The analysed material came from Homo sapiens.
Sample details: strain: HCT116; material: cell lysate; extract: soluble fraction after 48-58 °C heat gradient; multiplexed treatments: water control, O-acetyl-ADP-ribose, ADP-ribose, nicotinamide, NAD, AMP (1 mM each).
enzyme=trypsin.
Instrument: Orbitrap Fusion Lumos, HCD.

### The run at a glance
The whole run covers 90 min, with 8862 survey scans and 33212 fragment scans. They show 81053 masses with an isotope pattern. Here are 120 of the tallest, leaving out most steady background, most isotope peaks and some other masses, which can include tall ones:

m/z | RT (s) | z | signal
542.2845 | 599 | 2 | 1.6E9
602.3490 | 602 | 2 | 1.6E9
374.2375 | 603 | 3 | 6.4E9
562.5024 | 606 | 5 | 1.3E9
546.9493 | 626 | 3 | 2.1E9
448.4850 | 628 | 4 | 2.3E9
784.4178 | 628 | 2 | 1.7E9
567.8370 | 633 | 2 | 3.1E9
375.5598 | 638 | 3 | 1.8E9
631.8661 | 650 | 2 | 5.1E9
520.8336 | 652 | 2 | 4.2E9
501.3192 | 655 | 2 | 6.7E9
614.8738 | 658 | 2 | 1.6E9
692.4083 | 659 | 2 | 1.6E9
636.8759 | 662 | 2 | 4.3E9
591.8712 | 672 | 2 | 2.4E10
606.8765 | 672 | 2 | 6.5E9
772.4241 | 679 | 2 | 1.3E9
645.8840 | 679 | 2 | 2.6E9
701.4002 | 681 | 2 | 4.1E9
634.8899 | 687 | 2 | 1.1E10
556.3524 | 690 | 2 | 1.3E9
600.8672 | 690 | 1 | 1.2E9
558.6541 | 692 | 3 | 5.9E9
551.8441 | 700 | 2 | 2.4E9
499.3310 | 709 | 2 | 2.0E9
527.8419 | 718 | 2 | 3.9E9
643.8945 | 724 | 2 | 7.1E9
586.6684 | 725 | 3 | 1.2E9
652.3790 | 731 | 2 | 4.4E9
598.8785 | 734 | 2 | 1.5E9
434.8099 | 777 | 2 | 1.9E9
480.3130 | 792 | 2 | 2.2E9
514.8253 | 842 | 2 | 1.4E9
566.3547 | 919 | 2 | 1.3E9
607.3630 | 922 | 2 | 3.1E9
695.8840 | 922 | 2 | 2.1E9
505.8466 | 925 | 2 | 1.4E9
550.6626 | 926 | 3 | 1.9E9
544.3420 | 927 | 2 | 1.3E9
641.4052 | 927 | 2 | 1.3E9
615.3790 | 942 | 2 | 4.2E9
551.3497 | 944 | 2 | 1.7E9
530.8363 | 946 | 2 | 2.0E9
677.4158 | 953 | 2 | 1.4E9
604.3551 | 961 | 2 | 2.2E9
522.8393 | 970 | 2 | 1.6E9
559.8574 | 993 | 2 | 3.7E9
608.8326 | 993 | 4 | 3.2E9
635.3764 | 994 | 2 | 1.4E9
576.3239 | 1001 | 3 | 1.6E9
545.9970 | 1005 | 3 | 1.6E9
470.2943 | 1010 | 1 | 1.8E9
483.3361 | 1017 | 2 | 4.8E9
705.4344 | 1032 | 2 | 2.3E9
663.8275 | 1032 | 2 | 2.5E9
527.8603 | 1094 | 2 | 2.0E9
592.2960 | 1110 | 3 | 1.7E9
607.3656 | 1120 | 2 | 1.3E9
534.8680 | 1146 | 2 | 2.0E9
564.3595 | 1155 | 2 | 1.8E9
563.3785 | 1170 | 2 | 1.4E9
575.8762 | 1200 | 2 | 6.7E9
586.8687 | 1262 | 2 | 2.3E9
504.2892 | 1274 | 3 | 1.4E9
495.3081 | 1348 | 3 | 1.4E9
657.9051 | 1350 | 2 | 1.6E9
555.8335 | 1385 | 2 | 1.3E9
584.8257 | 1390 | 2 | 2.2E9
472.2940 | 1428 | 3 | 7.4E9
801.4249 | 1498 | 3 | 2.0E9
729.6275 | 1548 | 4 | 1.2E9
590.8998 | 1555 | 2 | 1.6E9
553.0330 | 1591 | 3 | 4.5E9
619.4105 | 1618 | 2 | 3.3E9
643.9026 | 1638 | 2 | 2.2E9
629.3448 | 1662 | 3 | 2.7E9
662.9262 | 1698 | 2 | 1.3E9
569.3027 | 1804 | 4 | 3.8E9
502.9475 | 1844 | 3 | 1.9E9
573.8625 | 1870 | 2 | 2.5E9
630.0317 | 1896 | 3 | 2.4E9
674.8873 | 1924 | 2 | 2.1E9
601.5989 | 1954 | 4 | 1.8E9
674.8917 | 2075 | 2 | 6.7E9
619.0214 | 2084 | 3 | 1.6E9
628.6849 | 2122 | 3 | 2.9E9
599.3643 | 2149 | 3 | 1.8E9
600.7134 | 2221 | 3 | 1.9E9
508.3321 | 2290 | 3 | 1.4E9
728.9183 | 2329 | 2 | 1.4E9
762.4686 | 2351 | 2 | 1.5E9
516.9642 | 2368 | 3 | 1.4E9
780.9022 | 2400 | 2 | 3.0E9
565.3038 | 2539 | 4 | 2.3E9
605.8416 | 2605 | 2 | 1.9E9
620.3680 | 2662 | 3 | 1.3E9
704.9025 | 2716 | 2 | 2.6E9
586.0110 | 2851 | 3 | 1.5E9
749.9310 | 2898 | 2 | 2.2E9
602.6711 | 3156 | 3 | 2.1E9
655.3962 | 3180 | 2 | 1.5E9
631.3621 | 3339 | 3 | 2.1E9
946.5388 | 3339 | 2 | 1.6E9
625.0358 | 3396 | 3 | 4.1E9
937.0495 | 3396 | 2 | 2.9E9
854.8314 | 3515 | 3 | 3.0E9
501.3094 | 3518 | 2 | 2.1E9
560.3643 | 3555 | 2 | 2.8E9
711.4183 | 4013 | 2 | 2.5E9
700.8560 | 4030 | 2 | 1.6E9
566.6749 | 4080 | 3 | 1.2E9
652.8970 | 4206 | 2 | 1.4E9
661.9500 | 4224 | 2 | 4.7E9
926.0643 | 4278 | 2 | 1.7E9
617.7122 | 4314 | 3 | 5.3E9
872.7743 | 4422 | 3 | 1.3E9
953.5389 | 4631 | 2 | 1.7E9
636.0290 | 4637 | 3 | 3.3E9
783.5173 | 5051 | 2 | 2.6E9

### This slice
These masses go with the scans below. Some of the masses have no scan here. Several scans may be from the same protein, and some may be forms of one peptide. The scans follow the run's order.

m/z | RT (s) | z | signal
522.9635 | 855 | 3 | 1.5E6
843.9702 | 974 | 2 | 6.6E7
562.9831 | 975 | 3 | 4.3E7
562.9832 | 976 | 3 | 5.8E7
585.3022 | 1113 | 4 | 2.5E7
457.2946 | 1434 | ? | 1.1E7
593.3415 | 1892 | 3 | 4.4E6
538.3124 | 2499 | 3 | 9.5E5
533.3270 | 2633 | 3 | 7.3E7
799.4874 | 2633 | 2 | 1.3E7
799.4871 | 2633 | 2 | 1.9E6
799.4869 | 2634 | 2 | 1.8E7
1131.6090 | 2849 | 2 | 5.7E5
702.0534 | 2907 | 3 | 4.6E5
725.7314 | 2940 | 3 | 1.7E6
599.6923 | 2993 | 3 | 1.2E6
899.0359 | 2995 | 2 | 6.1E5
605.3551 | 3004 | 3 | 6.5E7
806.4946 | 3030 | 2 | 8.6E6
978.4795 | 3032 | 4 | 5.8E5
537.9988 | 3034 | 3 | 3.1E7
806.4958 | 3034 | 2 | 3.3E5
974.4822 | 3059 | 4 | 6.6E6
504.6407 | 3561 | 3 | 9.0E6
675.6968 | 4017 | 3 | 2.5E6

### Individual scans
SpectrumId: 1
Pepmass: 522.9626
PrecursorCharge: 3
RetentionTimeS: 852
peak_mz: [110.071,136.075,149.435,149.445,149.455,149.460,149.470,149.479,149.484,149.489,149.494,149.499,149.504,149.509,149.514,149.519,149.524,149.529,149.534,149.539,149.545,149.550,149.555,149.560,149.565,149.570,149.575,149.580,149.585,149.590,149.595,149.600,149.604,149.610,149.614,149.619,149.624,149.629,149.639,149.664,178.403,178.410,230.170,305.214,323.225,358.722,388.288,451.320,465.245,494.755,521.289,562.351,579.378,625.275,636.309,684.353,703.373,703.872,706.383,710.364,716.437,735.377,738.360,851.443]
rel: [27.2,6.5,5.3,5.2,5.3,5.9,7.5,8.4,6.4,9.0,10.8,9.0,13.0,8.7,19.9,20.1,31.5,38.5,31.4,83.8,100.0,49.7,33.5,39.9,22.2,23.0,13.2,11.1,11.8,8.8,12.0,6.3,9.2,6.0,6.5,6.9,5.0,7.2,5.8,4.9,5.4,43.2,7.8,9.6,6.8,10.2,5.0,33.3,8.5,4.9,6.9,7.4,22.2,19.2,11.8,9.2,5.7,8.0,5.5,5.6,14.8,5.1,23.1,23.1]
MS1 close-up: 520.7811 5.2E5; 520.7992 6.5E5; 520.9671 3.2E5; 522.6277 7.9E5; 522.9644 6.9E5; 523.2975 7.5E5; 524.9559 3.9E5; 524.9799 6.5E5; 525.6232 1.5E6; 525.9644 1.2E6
Identified fragments:
110.071	immonium H
305.214	cleaved tag
358.722	y3 2+
451.320	y1
465.245	b1
494.755	b5 2+
562.351	y2-NH3
579.378	y2
625.275	b2
710.364	a3
716.437	y3
738.360	b3
851.443	b4
Possible identities:
1. (+304.21)-C(+57.02)C(+57.02)LLHQK(+304.21) | 0.99
From: Rab3 GTPase-activating protein catalytic subunit (RAB3GAP1, Q15042)

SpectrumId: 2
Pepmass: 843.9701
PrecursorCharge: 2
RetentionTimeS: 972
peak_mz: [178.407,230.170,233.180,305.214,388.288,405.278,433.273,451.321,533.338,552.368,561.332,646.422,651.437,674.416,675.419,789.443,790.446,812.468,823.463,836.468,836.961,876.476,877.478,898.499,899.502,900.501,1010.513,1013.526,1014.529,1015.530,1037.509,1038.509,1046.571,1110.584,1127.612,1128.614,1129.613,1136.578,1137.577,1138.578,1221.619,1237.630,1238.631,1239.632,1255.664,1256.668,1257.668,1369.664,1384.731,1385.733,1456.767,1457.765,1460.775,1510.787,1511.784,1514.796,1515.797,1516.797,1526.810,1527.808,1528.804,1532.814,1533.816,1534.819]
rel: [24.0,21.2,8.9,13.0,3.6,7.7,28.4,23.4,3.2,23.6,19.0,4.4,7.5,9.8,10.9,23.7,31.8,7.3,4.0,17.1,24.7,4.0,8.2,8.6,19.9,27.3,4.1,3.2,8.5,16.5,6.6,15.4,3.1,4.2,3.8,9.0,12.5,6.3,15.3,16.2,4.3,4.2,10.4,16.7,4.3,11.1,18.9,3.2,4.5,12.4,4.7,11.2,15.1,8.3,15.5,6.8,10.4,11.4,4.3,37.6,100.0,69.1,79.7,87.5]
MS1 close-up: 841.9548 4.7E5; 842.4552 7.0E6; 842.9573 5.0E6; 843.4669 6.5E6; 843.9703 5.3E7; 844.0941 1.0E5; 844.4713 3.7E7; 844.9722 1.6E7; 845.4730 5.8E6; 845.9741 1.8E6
Identified fragments:
305.214	cleaved tag
405.278	a1
433.273	b1
451.321	y1
533.338	a2
552.368	y2
561.332	b2
646.422	a3
651.437	y3
674.416	b3
789.443	b4
876.476	b5
898.499	y5
1013.526	y6
Possible identities:
1. (+304.21)-QQLDSC(+57.02)VTK(+304.21) | 0.99
From: Protein FAM136A (FAM136A, Q96C01)

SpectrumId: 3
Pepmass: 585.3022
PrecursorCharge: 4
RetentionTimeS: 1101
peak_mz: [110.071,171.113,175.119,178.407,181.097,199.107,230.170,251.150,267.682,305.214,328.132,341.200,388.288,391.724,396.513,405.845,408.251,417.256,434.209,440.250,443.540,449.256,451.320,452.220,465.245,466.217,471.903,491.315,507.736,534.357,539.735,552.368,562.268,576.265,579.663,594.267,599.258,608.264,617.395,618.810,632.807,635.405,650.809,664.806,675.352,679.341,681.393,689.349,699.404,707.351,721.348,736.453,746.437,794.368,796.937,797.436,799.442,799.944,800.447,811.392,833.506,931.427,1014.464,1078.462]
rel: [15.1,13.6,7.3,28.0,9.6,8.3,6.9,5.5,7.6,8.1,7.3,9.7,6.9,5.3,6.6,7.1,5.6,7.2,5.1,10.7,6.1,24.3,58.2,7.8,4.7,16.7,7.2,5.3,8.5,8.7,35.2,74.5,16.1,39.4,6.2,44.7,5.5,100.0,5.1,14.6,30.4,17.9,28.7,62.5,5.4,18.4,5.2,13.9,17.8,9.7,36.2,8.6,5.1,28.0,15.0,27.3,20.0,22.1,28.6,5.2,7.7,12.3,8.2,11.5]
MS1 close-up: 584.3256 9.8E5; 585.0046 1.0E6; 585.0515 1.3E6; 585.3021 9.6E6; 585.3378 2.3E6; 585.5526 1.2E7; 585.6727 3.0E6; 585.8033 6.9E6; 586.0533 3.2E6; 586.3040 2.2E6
Identified fragments:
110.071	immonium H
171.113	int. PT-CO
181.097	int. PT-H2O
199.107	int. PT
251.150	int. HL
267.682	y2-H2O 2+
305.214	cleaved tag
341.200	y3-H2O 2+
391.724	y4-H2O 2+
405.845	b7 3+
417.256	y5-CH4SO 2+
440.250	y5-H2O 2+
443.540	b8 3+
449.256	y5 2+
451.320	y1
465.245	b1
466.217	b5 2+
534.357	y2-H2O
539.735	b6 2+
552.368	y2
599.258	b7-H2O 2+
608.264	b7 2+
635.405	y3-CH4SO
664.806	b8 2+
679.341	b3
681.393	y3-H2O
699.404	y3
721.348	b9 2+
736.453	y4-CH4SO
794.368	b4
800.447	y4
811.392	b11-H2O 2+
833.506	y5-CH4SO
931.427	b5
1014.464	b6-CH4SO
1078.462	b6
Possible identities:
1. (+304.21)-C(+57.02)VDDHM(+15.99)HLIPTM(+15.99)TK(+304.21) | 0.99
From: Protein FAM136A (FAM136A, Q96C01)

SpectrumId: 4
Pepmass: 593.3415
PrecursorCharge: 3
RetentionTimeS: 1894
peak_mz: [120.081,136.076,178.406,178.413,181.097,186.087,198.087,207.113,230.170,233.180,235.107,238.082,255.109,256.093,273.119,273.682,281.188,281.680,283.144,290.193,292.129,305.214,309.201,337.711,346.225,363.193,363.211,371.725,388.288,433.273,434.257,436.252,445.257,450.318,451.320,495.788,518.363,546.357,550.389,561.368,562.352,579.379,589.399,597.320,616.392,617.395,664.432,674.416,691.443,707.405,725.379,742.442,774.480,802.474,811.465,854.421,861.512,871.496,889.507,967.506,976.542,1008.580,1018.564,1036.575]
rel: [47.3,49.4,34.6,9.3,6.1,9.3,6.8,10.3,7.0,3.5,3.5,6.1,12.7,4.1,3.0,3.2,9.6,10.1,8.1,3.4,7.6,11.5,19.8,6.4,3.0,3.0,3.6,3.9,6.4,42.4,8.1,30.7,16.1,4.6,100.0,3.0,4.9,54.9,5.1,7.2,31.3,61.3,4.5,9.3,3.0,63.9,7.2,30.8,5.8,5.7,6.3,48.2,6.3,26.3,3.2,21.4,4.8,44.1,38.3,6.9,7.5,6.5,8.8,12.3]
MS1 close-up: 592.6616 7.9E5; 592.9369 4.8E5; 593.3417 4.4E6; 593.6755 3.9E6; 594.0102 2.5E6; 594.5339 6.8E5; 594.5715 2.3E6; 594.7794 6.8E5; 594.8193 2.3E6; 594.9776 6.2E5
Identified fragments:
120.081	immonium F
136.076	immonium Y
186.087	int. GQ
207.113	int. SF-CO
235.107	int. SF
255.109	int. GQS-H2O
273.119	int. GQS
281.680	y2-NH3 2+
290.193	y2 2+
292.129	int. YQ
305.214	cleaved tag
363.211	y3-NH3 2+
371.725	y3 2+
433.273	b1
445.257	y4 2+
451.320	y1
518.363	a2
546.357	b2
561.368	y2-H2O
562.352	y2-NH3
579.379	y2
589.399	a3
617.395	b3
674.416	b4
742.442	y3
774.480	a5
802.474	b5
861.512	a6
871.496	b6-H2O
889.507	b6
976.542	y5
1008.580	a7
1018.564	b7-H2O
1036.575	b7
Possible identities:
1. (+304.21)-QLAGQSFYQK(+304.21) | 0.99
From: Filamin-binding LIM protein 1 (FBLIM1, Q8WUP2)

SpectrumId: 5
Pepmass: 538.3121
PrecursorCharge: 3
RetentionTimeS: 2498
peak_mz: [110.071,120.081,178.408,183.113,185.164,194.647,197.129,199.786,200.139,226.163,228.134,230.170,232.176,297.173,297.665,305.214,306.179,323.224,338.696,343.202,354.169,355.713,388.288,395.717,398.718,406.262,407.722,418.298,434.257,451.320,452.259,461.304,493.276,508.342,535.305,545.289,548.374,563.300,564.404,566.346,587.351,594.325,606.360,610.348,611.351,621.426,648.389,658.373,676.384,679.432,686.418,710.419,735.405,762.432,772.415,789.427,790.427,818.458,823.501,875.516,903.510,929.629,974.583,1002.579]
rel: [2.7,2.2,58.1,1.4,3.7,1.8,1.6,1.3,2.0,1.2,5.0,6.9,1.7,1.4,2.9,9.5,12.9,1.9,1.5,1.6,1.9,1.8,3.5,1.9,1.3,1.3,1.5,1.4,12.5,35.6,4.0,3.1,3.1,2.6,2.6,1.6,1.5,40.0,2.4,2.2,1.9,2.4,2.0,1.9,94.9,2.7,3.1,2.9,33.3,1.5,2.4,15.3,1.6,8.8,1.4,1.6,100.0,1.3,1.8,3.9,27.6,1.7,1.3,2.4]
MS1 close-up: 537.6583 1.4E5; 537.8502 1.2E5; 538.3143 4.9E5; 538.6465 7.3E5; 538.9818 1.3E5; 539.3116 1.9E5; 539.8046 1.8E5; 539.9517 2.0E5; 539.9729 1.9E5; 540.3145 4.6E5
Identified fragments:
200.139	int. LN-CO
226.163	y1 2+
228.134	int. LN
297.665	y2-NH3 2+
305.214	cleaved tag
306.179	y2 2+
355.713	y3 2+
406.262	a1
434.257	b1
451.320	y1
535.305	a2
545.289	b2-H2O
563.300	b2
594.325	y2-NH3
611.351	y2
648.389	a3
658.373	b3-H2O
676.384	b3
710.419	y3
762.432	a4
772.415	b4-H2O
790.427	b4
823.501	y4
875.516	a5
903.510	b5
974.583	a6
1002.579	b6
Possible identities:
1. (+304.21)-EELNLVC(+57.02)K(+304.21) | 0.99
From: Pseudouridylate synthase RPUSD4, mitochondrial (RPUSD4, Q96CM3)

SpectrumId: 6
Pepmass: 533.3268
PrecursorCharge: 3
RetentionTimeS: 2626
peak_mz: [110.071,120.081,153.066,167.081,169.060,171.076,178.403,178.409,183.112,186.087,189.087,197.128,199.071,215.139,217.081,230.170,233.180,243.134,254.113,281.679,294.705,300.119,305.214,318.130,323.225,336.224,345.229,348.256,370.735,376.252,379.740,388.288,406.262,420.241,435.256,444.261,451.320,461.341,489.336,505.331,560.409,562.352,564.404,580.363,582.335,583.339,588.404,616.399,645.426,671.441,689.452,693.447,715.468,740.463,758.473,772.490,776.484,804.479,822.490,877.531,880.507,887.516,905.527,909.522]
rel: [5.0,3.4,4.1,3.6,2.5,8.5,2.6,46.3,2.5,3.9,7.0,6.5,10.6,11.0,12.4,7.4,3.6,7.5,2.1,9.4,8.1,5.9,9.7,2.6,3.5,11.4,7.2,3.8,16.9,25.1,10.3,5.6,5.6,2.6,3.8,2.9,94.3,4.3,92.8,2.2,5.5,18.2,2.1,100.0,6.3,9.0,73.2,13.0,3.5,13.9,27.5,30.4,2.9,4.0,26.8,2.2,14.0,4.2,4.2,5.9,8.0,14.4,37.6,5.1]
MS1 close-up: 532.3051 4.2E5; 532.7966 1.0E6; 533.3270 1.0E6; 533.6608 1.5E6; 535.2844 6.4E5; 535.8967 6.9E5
Identified fragments:
171.076	int. TS-H2O
189.087	int. TS
199.071	int. SE-H2O
215.139	int. EL-CO
217.081	int. SE
243.134	int. EL
281.679	y2-H2O 2+
300.119	int. TSE-H2O
305.214	cleaved tag
318.130	int. TSE
348.256	a1
376.252	b1
451.320	y1
461.341	a2
489.336	b2
560.409	a3
562.352	y2-H2O
580.363	y2
588.404	b3
671.441	b4-H2O
689.452	b4
693.447	y3
758.473	b5-H2O
776.484	b5
804.479	y4-H2O
822.490	y4
877.531	a6
887.516	b6-H2O
905.527	b6
909.522	y5
Possible identities:
1. (+304.21)-ALVTSELEK(+304.21) | 0.99
From: Protein FAM136A (FAM136A, Q96C01)

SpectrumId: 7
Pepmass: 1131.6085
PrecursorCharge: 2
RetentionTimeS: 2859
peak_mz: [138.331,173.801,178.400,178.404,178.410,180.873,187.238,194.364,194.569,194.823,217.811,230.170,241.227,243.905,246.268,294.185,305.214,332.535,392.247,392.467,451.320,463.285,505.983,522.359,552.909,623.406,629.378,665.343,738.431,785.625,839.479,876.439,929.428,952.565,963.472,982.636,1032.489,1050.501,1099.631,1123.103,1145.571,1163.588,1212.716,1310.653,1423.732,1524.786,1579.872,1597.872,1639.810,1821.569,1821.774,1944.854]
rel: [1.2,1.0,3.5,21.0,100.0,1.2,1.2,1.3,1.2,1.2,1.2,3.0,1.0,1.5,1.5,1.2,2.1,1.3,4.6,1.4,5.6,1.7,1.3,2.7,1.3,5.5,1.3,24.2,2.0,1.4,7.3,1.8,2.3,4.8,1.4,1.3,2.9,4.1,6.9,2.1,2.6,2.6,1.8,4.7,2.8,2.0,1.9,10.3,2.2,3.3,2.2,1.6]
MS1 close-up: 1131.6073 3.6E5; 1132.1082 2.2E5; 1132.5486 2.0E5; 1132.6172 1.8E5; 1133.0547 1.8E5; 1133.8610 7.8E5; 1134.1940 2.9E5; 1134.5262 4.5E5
Identified fragments:
305.214	cleaved tag
392.247	b1
451.320	y1
463.285	b2
522.359	y2
623.406	y3
665.343	b4
738.431	y4
839.479	y5
876.439	b6
952.565	y6
963.472	b7
1032.489	b8-H2O
1050.501	b8
1099.631	y7
1123.103	p-NH3 2+
1145.571	b9-H2O
1163.588	b9
1212.716	y8
1310.653	b10
1423.732	b11
1524.786	b12
1579.872	y12-H2O
1597.872	y12
1639.810	b13
Possible identities:
1. (+304.21)-SASDPNSSIFLTDTAK(+304.21) | 0.99
From: Tryptophan--tRNA ligase, cytoplasmic (WARS1, P23381)

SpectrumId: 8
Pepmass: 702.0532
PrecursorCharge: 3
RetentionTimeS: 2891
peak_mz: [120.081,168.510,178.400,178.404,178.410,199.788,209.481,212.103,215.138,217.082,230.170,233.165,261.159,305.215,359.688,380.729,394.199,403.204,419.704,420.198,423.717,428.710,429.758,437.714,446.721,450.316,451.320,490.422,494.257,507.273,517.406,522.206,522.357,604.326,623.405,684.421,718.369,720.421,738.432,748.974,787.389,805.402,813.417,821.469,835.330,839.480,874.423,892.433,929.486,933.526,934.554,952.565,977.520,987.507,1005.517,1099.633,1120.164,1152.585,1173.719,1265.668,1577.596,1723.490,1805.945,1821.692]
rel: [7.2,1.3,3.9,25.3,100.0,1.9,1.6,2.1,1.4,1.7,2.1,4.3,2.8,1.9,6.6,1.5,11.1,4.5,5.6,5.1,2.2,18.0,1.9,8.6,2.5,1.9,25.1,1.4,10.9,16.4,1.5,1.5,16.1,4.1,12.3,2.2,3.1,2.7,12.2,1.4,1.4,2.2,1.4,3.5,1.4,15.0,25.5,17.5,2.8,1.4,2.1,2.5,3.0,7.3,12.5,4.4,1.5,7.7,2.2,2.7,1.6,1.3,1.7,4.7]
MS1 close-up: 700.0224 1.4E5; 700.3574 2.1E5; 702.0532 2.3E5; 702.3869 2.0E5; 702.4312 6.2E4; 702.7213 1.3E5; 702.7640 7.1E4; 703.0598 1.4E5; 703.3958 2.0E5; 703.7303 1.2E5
Compared with scan 7, this peptide measures about 158.06 Da lighter. The peaks in common include that scan's y1, y2, y3, y4, y5, y6 and y7. Moved by the same mass: that scan's b4 to 507.273 (b2 here), b6 to 718.369 (b4 here), b7 to 805.402 (b5 here), b8 to 892.433 (b6 here), b9 to 1005.517 (b7 here).
Identified fragments:
120.081	immonium F
212.103	int. PN
215.138	int. LT
217.082	int. TD
233.165	int. IF-CO
261.159	int. IF
305.215	cleaved tag
451.320	y1
507.273	b2
522.357	y2
604.326	b3
623.405	y3
718.369	b4
720.421	y4-H2O
738.432	y4
787.389	b5-H2O
805.402	b5
821.469	y5-H2O
839.480	y5
874.423	b6-H2O
892.433	b6
934.554	y6-H2O
952.565	y6
977.520	a7
987.507	b7-H2O
1005.517	b7
1099.633	y7
1152.585	b8
1265.668	b9
Possible identities:
1. (+304.21)-SDPNSSIFLTDTAK(+304.21) | 0.99
From: Tryptophan--tRNA ligase, cytoplasmic (WARS1, P23381)

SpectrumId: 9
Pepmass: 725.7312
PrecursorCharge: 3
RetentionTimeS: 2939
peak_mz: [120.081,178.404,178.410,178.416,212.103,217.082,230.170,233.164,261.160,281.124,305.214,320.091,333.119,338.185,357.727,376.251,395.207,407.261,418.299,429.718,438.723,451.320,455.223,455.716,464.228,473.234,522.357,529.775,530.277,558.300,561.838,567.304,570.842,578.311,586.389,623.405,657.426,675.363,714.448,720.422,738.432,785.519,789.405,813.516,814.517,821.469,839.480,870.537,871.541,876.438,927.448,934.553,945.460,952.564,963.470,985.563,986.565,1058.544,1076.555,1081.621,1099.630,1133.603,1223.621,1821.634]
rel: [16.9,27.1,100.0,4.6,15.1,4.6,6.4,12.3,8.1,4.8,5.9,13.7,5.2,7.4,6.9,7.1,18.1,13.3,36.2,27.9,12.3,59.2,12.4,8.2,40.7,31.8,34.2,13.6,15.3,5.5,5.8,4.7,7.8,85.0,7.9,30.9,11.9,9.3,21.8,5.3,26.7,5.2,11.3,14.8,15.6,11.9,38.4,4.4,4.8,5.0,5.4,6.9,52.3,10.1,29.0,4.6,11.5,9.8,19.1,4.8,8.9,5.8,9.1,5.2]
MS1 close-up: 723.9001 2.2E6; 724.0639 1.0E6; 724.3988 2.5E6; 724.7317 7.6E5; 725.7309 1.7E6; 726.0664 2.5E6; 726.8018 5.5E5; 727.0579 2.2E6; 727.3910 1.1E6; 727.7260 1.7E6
Against scan 8, this peptide measures about 71.03 Da heavier. The peaks in common include scan 8's y1, y2, y3, y4, y5, y6 and y7. Shifted by that mass: scan 8's b2 to 578.311 (b3 here), b3 to 675.363 (b4 here), b4 to 789.405 (b5 here), b5 to 876.438 (b6 here), b6 to 963.470 (b7 here).
Identified fragments:
120.081	immonium F
212.103	int. PN
217.082	int. TD
233.164	int. IF-CO
261.160	int. IF
305.214	cleaved tag
376.251	b1
451.320	y1
522.357	y2
578.311	b3
623.405	y3
675.363	b4
720.422	y4-H2O
738.432	y4
789.405	b5
821.469	y5-H2O
839.480	y5
876.438	b6
934.553	y6-H2O
945.460	b7-H2O
952.564	y6
963.470	b7
1058.544	b8-H2O
1076.555	b8
1081.621	y7-H2O
1099.630	y7
1223.621	b9
Possible identities:
1. (+304.21)-ASDPNSSIFLTDTAK(+304.21) | 0.99
From: Tryptophan--tRNA ligase, cytoplasmic (WARS1, P23381)

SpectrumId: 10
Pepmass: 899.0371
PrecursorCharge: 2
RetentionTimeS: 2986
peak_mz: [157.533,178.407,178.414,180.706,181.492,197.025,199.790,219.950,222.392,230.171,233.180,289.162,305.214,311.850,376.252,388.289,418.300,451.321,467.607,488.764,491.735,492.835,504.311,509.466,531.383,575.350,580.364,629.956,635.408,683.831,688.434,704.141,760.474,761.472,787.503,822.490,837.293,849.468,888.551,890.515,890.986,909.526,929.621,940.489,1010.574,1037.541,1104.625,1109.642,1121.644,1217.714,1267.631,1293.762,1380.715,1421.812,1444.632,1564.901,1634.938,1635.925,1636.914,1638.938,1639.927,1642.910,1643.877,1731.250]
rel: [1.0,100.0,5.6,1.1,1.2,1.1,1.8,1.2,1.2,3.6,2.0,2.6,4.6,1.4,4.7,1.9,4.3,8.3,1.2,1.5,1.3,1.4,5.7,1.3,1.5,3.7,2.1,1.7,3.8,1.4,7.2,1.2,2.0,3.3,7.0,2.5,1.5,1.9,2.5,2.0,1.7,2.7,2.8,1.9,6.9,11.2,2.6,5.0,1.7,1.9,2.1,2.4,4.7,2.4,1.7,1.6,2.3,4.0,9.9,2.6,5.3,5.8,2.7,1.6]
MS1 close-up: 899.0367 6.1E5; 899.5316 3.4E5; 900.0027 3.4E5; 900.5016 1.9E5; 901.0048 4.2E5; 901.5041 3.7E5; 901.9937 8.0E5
Compared with scan 6, the neutral mass is about 199.10 Da heavier. Recurring here: scan 6's b1, y1, y2, y4 and y5. Moved by the same mass: that scan's b2 to 688.434 (b4 here), b3 to 787.503 (b5 here), b4 to 888.551 (b6 here), b6 to 1104.625 (b8 here).
Identified fragments:
305.214	cleaved tag
376.252	b1
451.321	y1
504.311	b2
575.350	b3
580.364	y2
688.434	b4
787.503	b5
822.490	y4
888.551	b6
909.526	y5
1010.574	y6
1104.625	b8
1109.642	y7
1217.714	b9
1293.762	y9
1421.812	y10
Possible identities:
1. (+304.21)-AQALVTSELEK(+304.21) | 0.99
From: Protein FAM136A (FAM136A, Q96C01)

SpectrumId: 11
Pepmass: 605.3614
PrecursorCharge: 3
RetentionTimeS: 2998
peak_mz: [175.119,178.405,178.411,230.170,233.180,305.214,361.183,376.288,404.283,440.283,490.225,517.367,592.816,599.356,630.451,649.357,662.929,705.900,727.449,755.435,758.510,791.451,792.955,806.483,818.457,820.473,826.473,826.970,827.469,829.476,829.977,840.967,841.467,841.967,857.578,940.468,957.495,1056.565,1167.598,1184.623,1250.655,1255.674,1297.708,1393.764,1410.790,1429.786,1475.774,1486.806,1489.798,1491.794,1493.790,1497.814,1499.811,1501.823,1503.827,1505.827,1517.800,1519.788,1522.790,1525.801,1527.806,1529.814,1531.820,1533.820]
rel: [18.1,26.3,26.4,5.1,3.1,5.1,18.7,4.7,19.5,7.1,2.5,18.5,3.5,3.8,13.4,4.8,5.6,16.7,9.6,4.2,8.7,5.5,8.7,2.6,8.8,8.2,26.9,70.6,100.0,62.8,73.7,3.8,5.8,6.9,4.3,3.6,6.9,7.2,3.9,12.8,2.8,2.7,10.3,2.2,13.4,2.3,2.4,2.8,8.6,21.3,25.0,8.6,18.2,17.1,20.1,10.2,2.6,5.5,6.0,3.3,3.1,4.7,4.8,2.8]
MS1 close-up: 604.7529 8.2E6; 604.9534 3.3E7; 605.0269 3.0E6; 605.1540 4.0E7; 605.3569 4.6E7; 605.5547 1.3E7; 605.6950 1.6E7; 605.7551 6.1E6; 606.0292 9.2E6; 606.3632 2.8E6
Identified fragments: none made
Possible identities: unassigned

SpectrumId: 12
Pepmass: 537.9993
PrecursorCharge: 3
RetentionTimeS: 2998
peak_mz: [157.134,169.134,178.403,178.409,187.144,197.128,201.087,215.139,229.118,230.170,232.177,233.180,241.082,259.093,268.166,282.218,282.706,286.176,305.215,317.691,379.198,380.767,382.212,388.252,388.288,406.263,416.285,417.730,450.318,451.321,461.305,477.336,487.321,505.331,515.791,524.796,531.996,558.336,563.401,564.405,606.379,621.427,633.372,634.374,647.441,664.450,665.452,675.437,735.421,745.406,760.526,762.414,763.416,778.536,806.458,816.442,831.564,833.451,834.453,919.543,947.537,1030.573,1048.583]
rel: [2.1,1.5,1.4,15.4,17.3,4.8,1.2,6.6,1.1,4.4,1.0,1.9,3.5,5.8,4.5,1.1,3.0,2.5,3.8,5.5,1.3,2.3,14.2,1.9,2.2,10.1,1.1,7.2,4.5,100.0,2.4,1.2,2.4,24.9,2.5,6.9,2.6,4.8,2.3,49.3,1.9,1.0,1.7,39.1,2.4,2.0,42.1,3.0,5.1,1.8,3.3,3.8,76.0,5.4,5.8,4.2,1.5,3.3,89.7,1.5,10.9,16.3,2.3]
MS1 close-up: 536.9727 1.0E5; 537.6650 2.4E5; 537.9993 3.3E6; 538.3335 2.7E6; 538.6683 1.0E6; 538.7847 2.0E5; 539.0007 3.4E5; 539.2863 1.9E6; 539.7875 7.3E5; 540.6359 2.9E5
Identified fragments:
187.144	int. LT-CO
197.128	int. LT-H2O
201.087	int. EA
215.139	int. LT
229.118	int. VE
241.082	int. EE-H2O
259.093	int. EE
268.166	int. ALT-H2O
282.706	y2 2+
286.176	int. ALT
305.215	cleaved tag
380.767	y4-H2O 2+
406.263	b1
416.285	y5-H2O 2+
451.321	y1
477.336	a2
487.321	b2-H2O
505.331	b2
531.996	p-H2O 3+
564.405	y2
606.379	a3
634.374	b3
647.441	y3-H2O
665.452	y3
735.421	a4
745.406	b4-H2O
760.526	y4-H2O
763.416	b4
778.536	y4
806.458	a5
816.442	b5-H2O
831.564	y5-H2O
834.453	b5
919.543	a6
947.537	b6
1030.573	b7-H2O
1048.583	b7
Possible identities:
1. (+304.21)-TVEEALTIK(+304.21) | 0.99
From: Iron-sulfur cluster assembly enzyme ISCU (ISCU, Q9H1K1)

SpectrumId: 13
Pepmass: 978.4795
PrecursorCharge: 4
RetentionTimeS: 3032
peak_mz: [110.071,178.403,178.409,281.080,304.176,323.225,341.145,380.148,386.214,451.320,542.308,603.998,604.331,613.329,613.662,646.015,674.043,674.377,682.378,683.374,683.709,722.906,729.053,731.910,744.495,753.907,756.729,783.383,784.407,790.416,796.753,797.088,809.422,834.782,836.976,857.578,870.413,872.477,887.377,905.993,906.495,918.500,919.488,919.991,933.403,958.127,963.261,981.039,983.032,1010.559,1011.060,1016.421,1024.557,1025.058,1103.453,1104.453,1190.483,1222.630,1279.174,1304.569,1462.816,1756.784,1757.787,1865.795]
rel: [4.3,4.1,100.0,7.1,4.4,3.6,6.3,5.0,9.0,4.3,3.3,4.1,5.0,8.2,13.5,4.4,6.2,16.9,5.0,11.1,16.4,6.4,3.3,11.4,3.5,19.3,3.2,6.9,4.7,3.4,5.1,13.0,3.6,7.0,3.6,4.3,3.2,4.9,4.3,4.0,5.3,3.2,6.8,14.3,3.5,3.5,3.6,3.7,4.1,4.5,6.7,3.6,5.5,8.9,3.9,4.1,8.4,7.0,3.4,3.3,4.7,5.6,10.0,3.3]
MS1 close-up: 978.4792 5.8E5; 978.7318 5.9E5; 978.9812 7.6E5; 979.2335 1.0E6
Identified fragments: none made
Possible identities: no peptide assigned

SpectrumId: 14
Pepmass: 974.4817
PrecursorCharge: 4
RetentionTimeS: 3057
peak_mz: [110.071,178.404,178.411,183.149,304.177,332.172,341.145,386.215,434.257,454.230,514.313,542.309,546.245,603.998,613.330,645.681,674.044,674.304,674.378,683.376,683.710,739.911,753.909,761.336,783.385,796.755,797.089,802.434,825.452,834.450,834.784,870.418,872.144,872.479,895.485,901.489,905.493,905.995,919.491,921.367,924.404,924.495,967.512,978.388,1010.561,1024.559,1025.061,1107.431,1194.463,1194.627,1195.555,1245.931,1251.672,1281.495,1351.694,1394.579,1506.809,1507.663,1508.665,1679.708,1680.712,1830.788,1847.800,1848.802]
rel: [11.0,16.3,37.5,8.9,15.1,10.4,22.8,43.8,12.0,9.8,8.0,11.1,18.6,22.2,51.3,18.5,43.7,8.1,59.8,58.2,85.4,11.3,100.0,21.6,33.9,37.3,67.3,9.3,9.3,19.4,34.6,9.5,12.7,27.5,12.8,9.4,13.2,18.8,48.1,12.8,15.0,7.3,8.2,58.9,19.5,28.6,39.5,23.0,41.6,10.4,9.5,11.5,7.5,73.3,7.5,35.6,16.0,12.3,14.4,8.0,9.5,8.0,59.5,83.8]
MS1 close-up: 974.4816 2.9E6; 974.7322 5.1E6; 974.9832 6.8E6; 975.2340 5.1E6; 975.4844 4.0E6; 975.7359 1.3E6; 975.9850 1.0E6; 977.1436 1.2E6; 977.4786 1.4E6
Identified fragments:
110.071	immonium H
332.172	int. PPH
341.145	int. PAGD
386.215	y4
434.257	b1
454.230	int. PAGDI
542.309	int. PPHPI
546.245	y5
613.330	b11 3+
645.681	b12 3+
674.304	y6
683.376	b13 3+
683.710	b13 3+ M+1
753.909	b8 2+
761.336	y7
783.385	b4
796.755	b17 3+
797.089	b17 3+ M+1
802.434	b9 2+
834.450	b18 3+
834.784	b18 3+ M+1
870.418	b5
872.144	b19 3+
872.479	b19 3+ M+1
919.491	b11 2+
921.367	y8
924.404	y18 2+
978.388	y9
1024.559	b13 2+
1025.061	b13 2+ M+1
1107.431	y10
1194.463	y11
1194.627	b17 2+
1281.495	y12
1394.579	y13
1506.809	b8
1507.663	y14
1508.665	y14 M+1
1679.708	y16
1680.712	y16 M+1
1830.788	y18-NH3
1847.800	y18
1848.802	y18 M+1
Possible identities:
1. (+304.21)-EYADSFGK(+304.21)PPHPIPAGDILSSEGC(+57.02)SQC(+57.02)PGGR | 0.99
From: Isoform 3 of Ethanolamine-phosphate cytidylyltransferase (PCYT2, Q99447-3)

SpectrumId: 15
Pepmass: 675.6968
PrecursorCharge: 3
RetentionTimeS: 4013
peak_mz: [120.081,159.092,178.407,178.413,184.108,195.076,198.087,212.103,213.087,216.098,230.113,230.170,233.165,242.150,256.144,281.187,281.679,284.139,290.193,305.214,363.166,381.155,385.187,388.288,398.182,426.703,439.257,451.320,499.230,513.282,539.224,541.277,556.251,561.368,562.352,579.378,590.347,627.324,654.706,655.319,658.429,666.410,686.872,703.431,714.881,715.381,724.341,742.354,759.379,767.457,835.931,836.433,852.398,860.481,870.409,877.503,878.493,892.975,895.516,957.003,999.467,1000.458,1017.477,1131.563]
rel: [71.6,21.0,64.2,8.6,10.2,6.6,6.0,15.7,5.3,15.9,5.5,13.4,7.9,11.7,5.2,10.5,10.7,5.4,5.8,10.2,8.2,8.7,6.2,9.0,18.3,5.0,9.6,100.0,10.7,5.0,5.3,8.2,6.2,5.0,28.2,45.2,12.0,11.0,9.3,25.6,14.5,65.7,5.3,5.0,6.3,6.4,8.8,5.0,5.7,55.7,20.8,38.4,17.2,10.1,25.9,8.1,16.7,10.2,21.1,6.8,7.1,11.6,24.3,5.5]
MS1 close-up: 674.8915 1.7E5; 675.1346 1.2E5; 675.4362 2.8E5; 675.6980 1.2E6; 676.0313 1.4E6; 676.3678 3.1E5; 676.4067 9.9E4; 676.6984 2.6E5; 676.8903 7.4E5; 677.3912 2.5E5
Identified fragments:
120.081	immonium F
159.092	immonium W
184.108	a2
195.076	b2-NH3
198.087	int. SQ-H2O
212.103	b2
216.098	int. SQ
230.113	int. QT
242.150	int. LQ
256.144	int. PW-CO
281.679	y2-NH3 2+
284.139	int. PW
290.193	y2 2+
305.214	cleaved tag
363.166	int. SQF
381.155	b3-NH3
385.187	int. PWT
398.182	b3
439.257	y5-H2O 2+
451.320	y1
499.230	b4
539.224	b5-NH3
541.277	int. PWTGV
556.251	b5
561.368	y2-H2O
562.352	y2-NH3
579.378	y2
627.324	a6
655.319	b6
666.410	y3
724.341	b7-H2O
742.354	b7
767.457	y4
852.398	b8-H2O
870.409	b8
877.503	y5-H2O
878.493	y5-NH3
895.516	y5
999.467	b9-H2O
1000.458	b9-NH3
1017.477	b9
Possible identities:
1. NPWTGVSQFLQTSQK(+304.21) | 0.99
From: Isoform 3 of Ethanolamine-phosphate cytidylyltransferase (PCYT2, Q99447-3) (or a close relative)

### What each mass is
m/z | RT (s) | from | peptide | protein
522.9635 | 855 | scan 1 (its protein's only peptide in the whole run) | (+304.21)-C(+57.02)C(+57.02)LLHQK(+304.21) | RAB3GAP1 (rests on one peptide)
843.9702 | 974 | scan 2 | (+304.21)-QQLDSC(+57.02)VTK(+304.21) | FAM136A
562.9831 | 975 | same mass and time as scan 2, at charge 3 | (+304.21)-QQLDSC(+57.02)VTK(+304.21) | FAM136A
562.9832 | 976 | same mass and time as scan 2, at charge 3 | (+304.21)-QQLDSC(+57.02)VTK(+304.21) | FAM136A
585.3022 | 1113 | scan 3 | (+304.21)-C(+57.02)VDDHM(+15.99)HLIPTM(+15.99)TK(+304.21) | FAM136A
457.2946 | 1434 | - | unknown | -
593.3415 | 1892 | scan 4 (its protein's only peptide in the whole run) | (+304.21)-QLAGQSFYQK(+304.21) | FBLIM1 (rests on one peptide)
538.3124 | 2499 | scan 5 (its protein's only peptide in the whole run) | (+304.21)-EELNLVC(+57.02)K(+304.21) | RPUSD4 (rests on one peptide)
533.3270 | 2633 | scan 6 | (+304.21)-ALVTSELEK(+304.21) | FAM136A
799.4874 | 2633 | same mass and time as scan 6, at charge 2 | (+304.21)-ALVTSELEK(+304.21) | FAM136A
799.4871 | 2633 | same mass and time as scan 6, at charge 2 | (+304.21)-ALVTSELEK(+304.21) | FAM136A
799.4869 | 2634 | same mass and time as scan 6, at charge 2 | (+304.21)-ALVTSELEK(+304.21) | FAM136A
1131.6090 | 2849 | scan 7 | (+304.21)-SASDPNSSIFLTDTAK(+304.21) | WARS1
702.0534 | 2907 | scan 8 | (+304.21)-SDPNSSIFLTDTAK(+304.21) | WARS1
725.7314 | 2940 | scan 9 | (+304.21)-ASDPNSSIFLTDTAK(+304.21) | WARS1
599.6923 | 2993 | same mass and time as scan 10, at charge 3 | (+304.21)-AQALVTSELEK(+304.21) | FAM136A
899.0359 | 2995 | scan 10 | (+304.21)-AQALVTSELEK(+304.21) | FAM136A
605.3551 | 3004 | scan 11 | unknown | -
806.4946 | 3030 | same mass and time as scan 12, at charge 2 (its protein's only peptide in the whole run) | (+304.21)-TVEEALTIK(+304.21) | ISCU (rests on one peptide)
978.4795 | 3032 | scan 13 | unknown | -
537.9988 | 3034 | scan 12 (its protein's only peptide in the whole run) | (+304.21)-TVEEALTIK(+304.21) | ISCU (rests on one peptide)
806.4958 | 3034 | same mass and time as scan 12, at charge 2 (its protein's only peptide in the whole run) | (+304.21)-TVEEALTIK(+304.21) | ISCU (rests on one peptide)
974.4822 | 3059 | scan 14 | (+304.21)-EYADSFGK(+304.21)PPHPIPAGDILSSEGC(+57.02)SQC(+57.02)PGGR | PCYT2
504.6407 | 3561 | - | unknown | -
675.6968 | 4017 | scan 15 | NPWTGVSQFLQTSQK(+304.21) | PCYT2 (or a close relative)

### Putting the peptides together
- Scans 2, 3, 6 and 10: 4 peptides of Protein FAM136A (FAM136A, Q96C01). These scans cover residues 64-74 and 105-127 of its 138 residues.
- Scans 7, 8 and 9: 3 peptides of Tryptophan--tRNA ligase, cytoplasmic (WARS1, P23381). These scans cover residues 351-366 of its 471 residues.
- Scans 14 and 15: 2 peptides of Isoform 3 of Ethanolamine-phosphate cytidylyltransferase (PCYT2, Q99447-3). These scans cover residues 172-217 of its 407 residues. 1 of the peptides could also come from a close relative.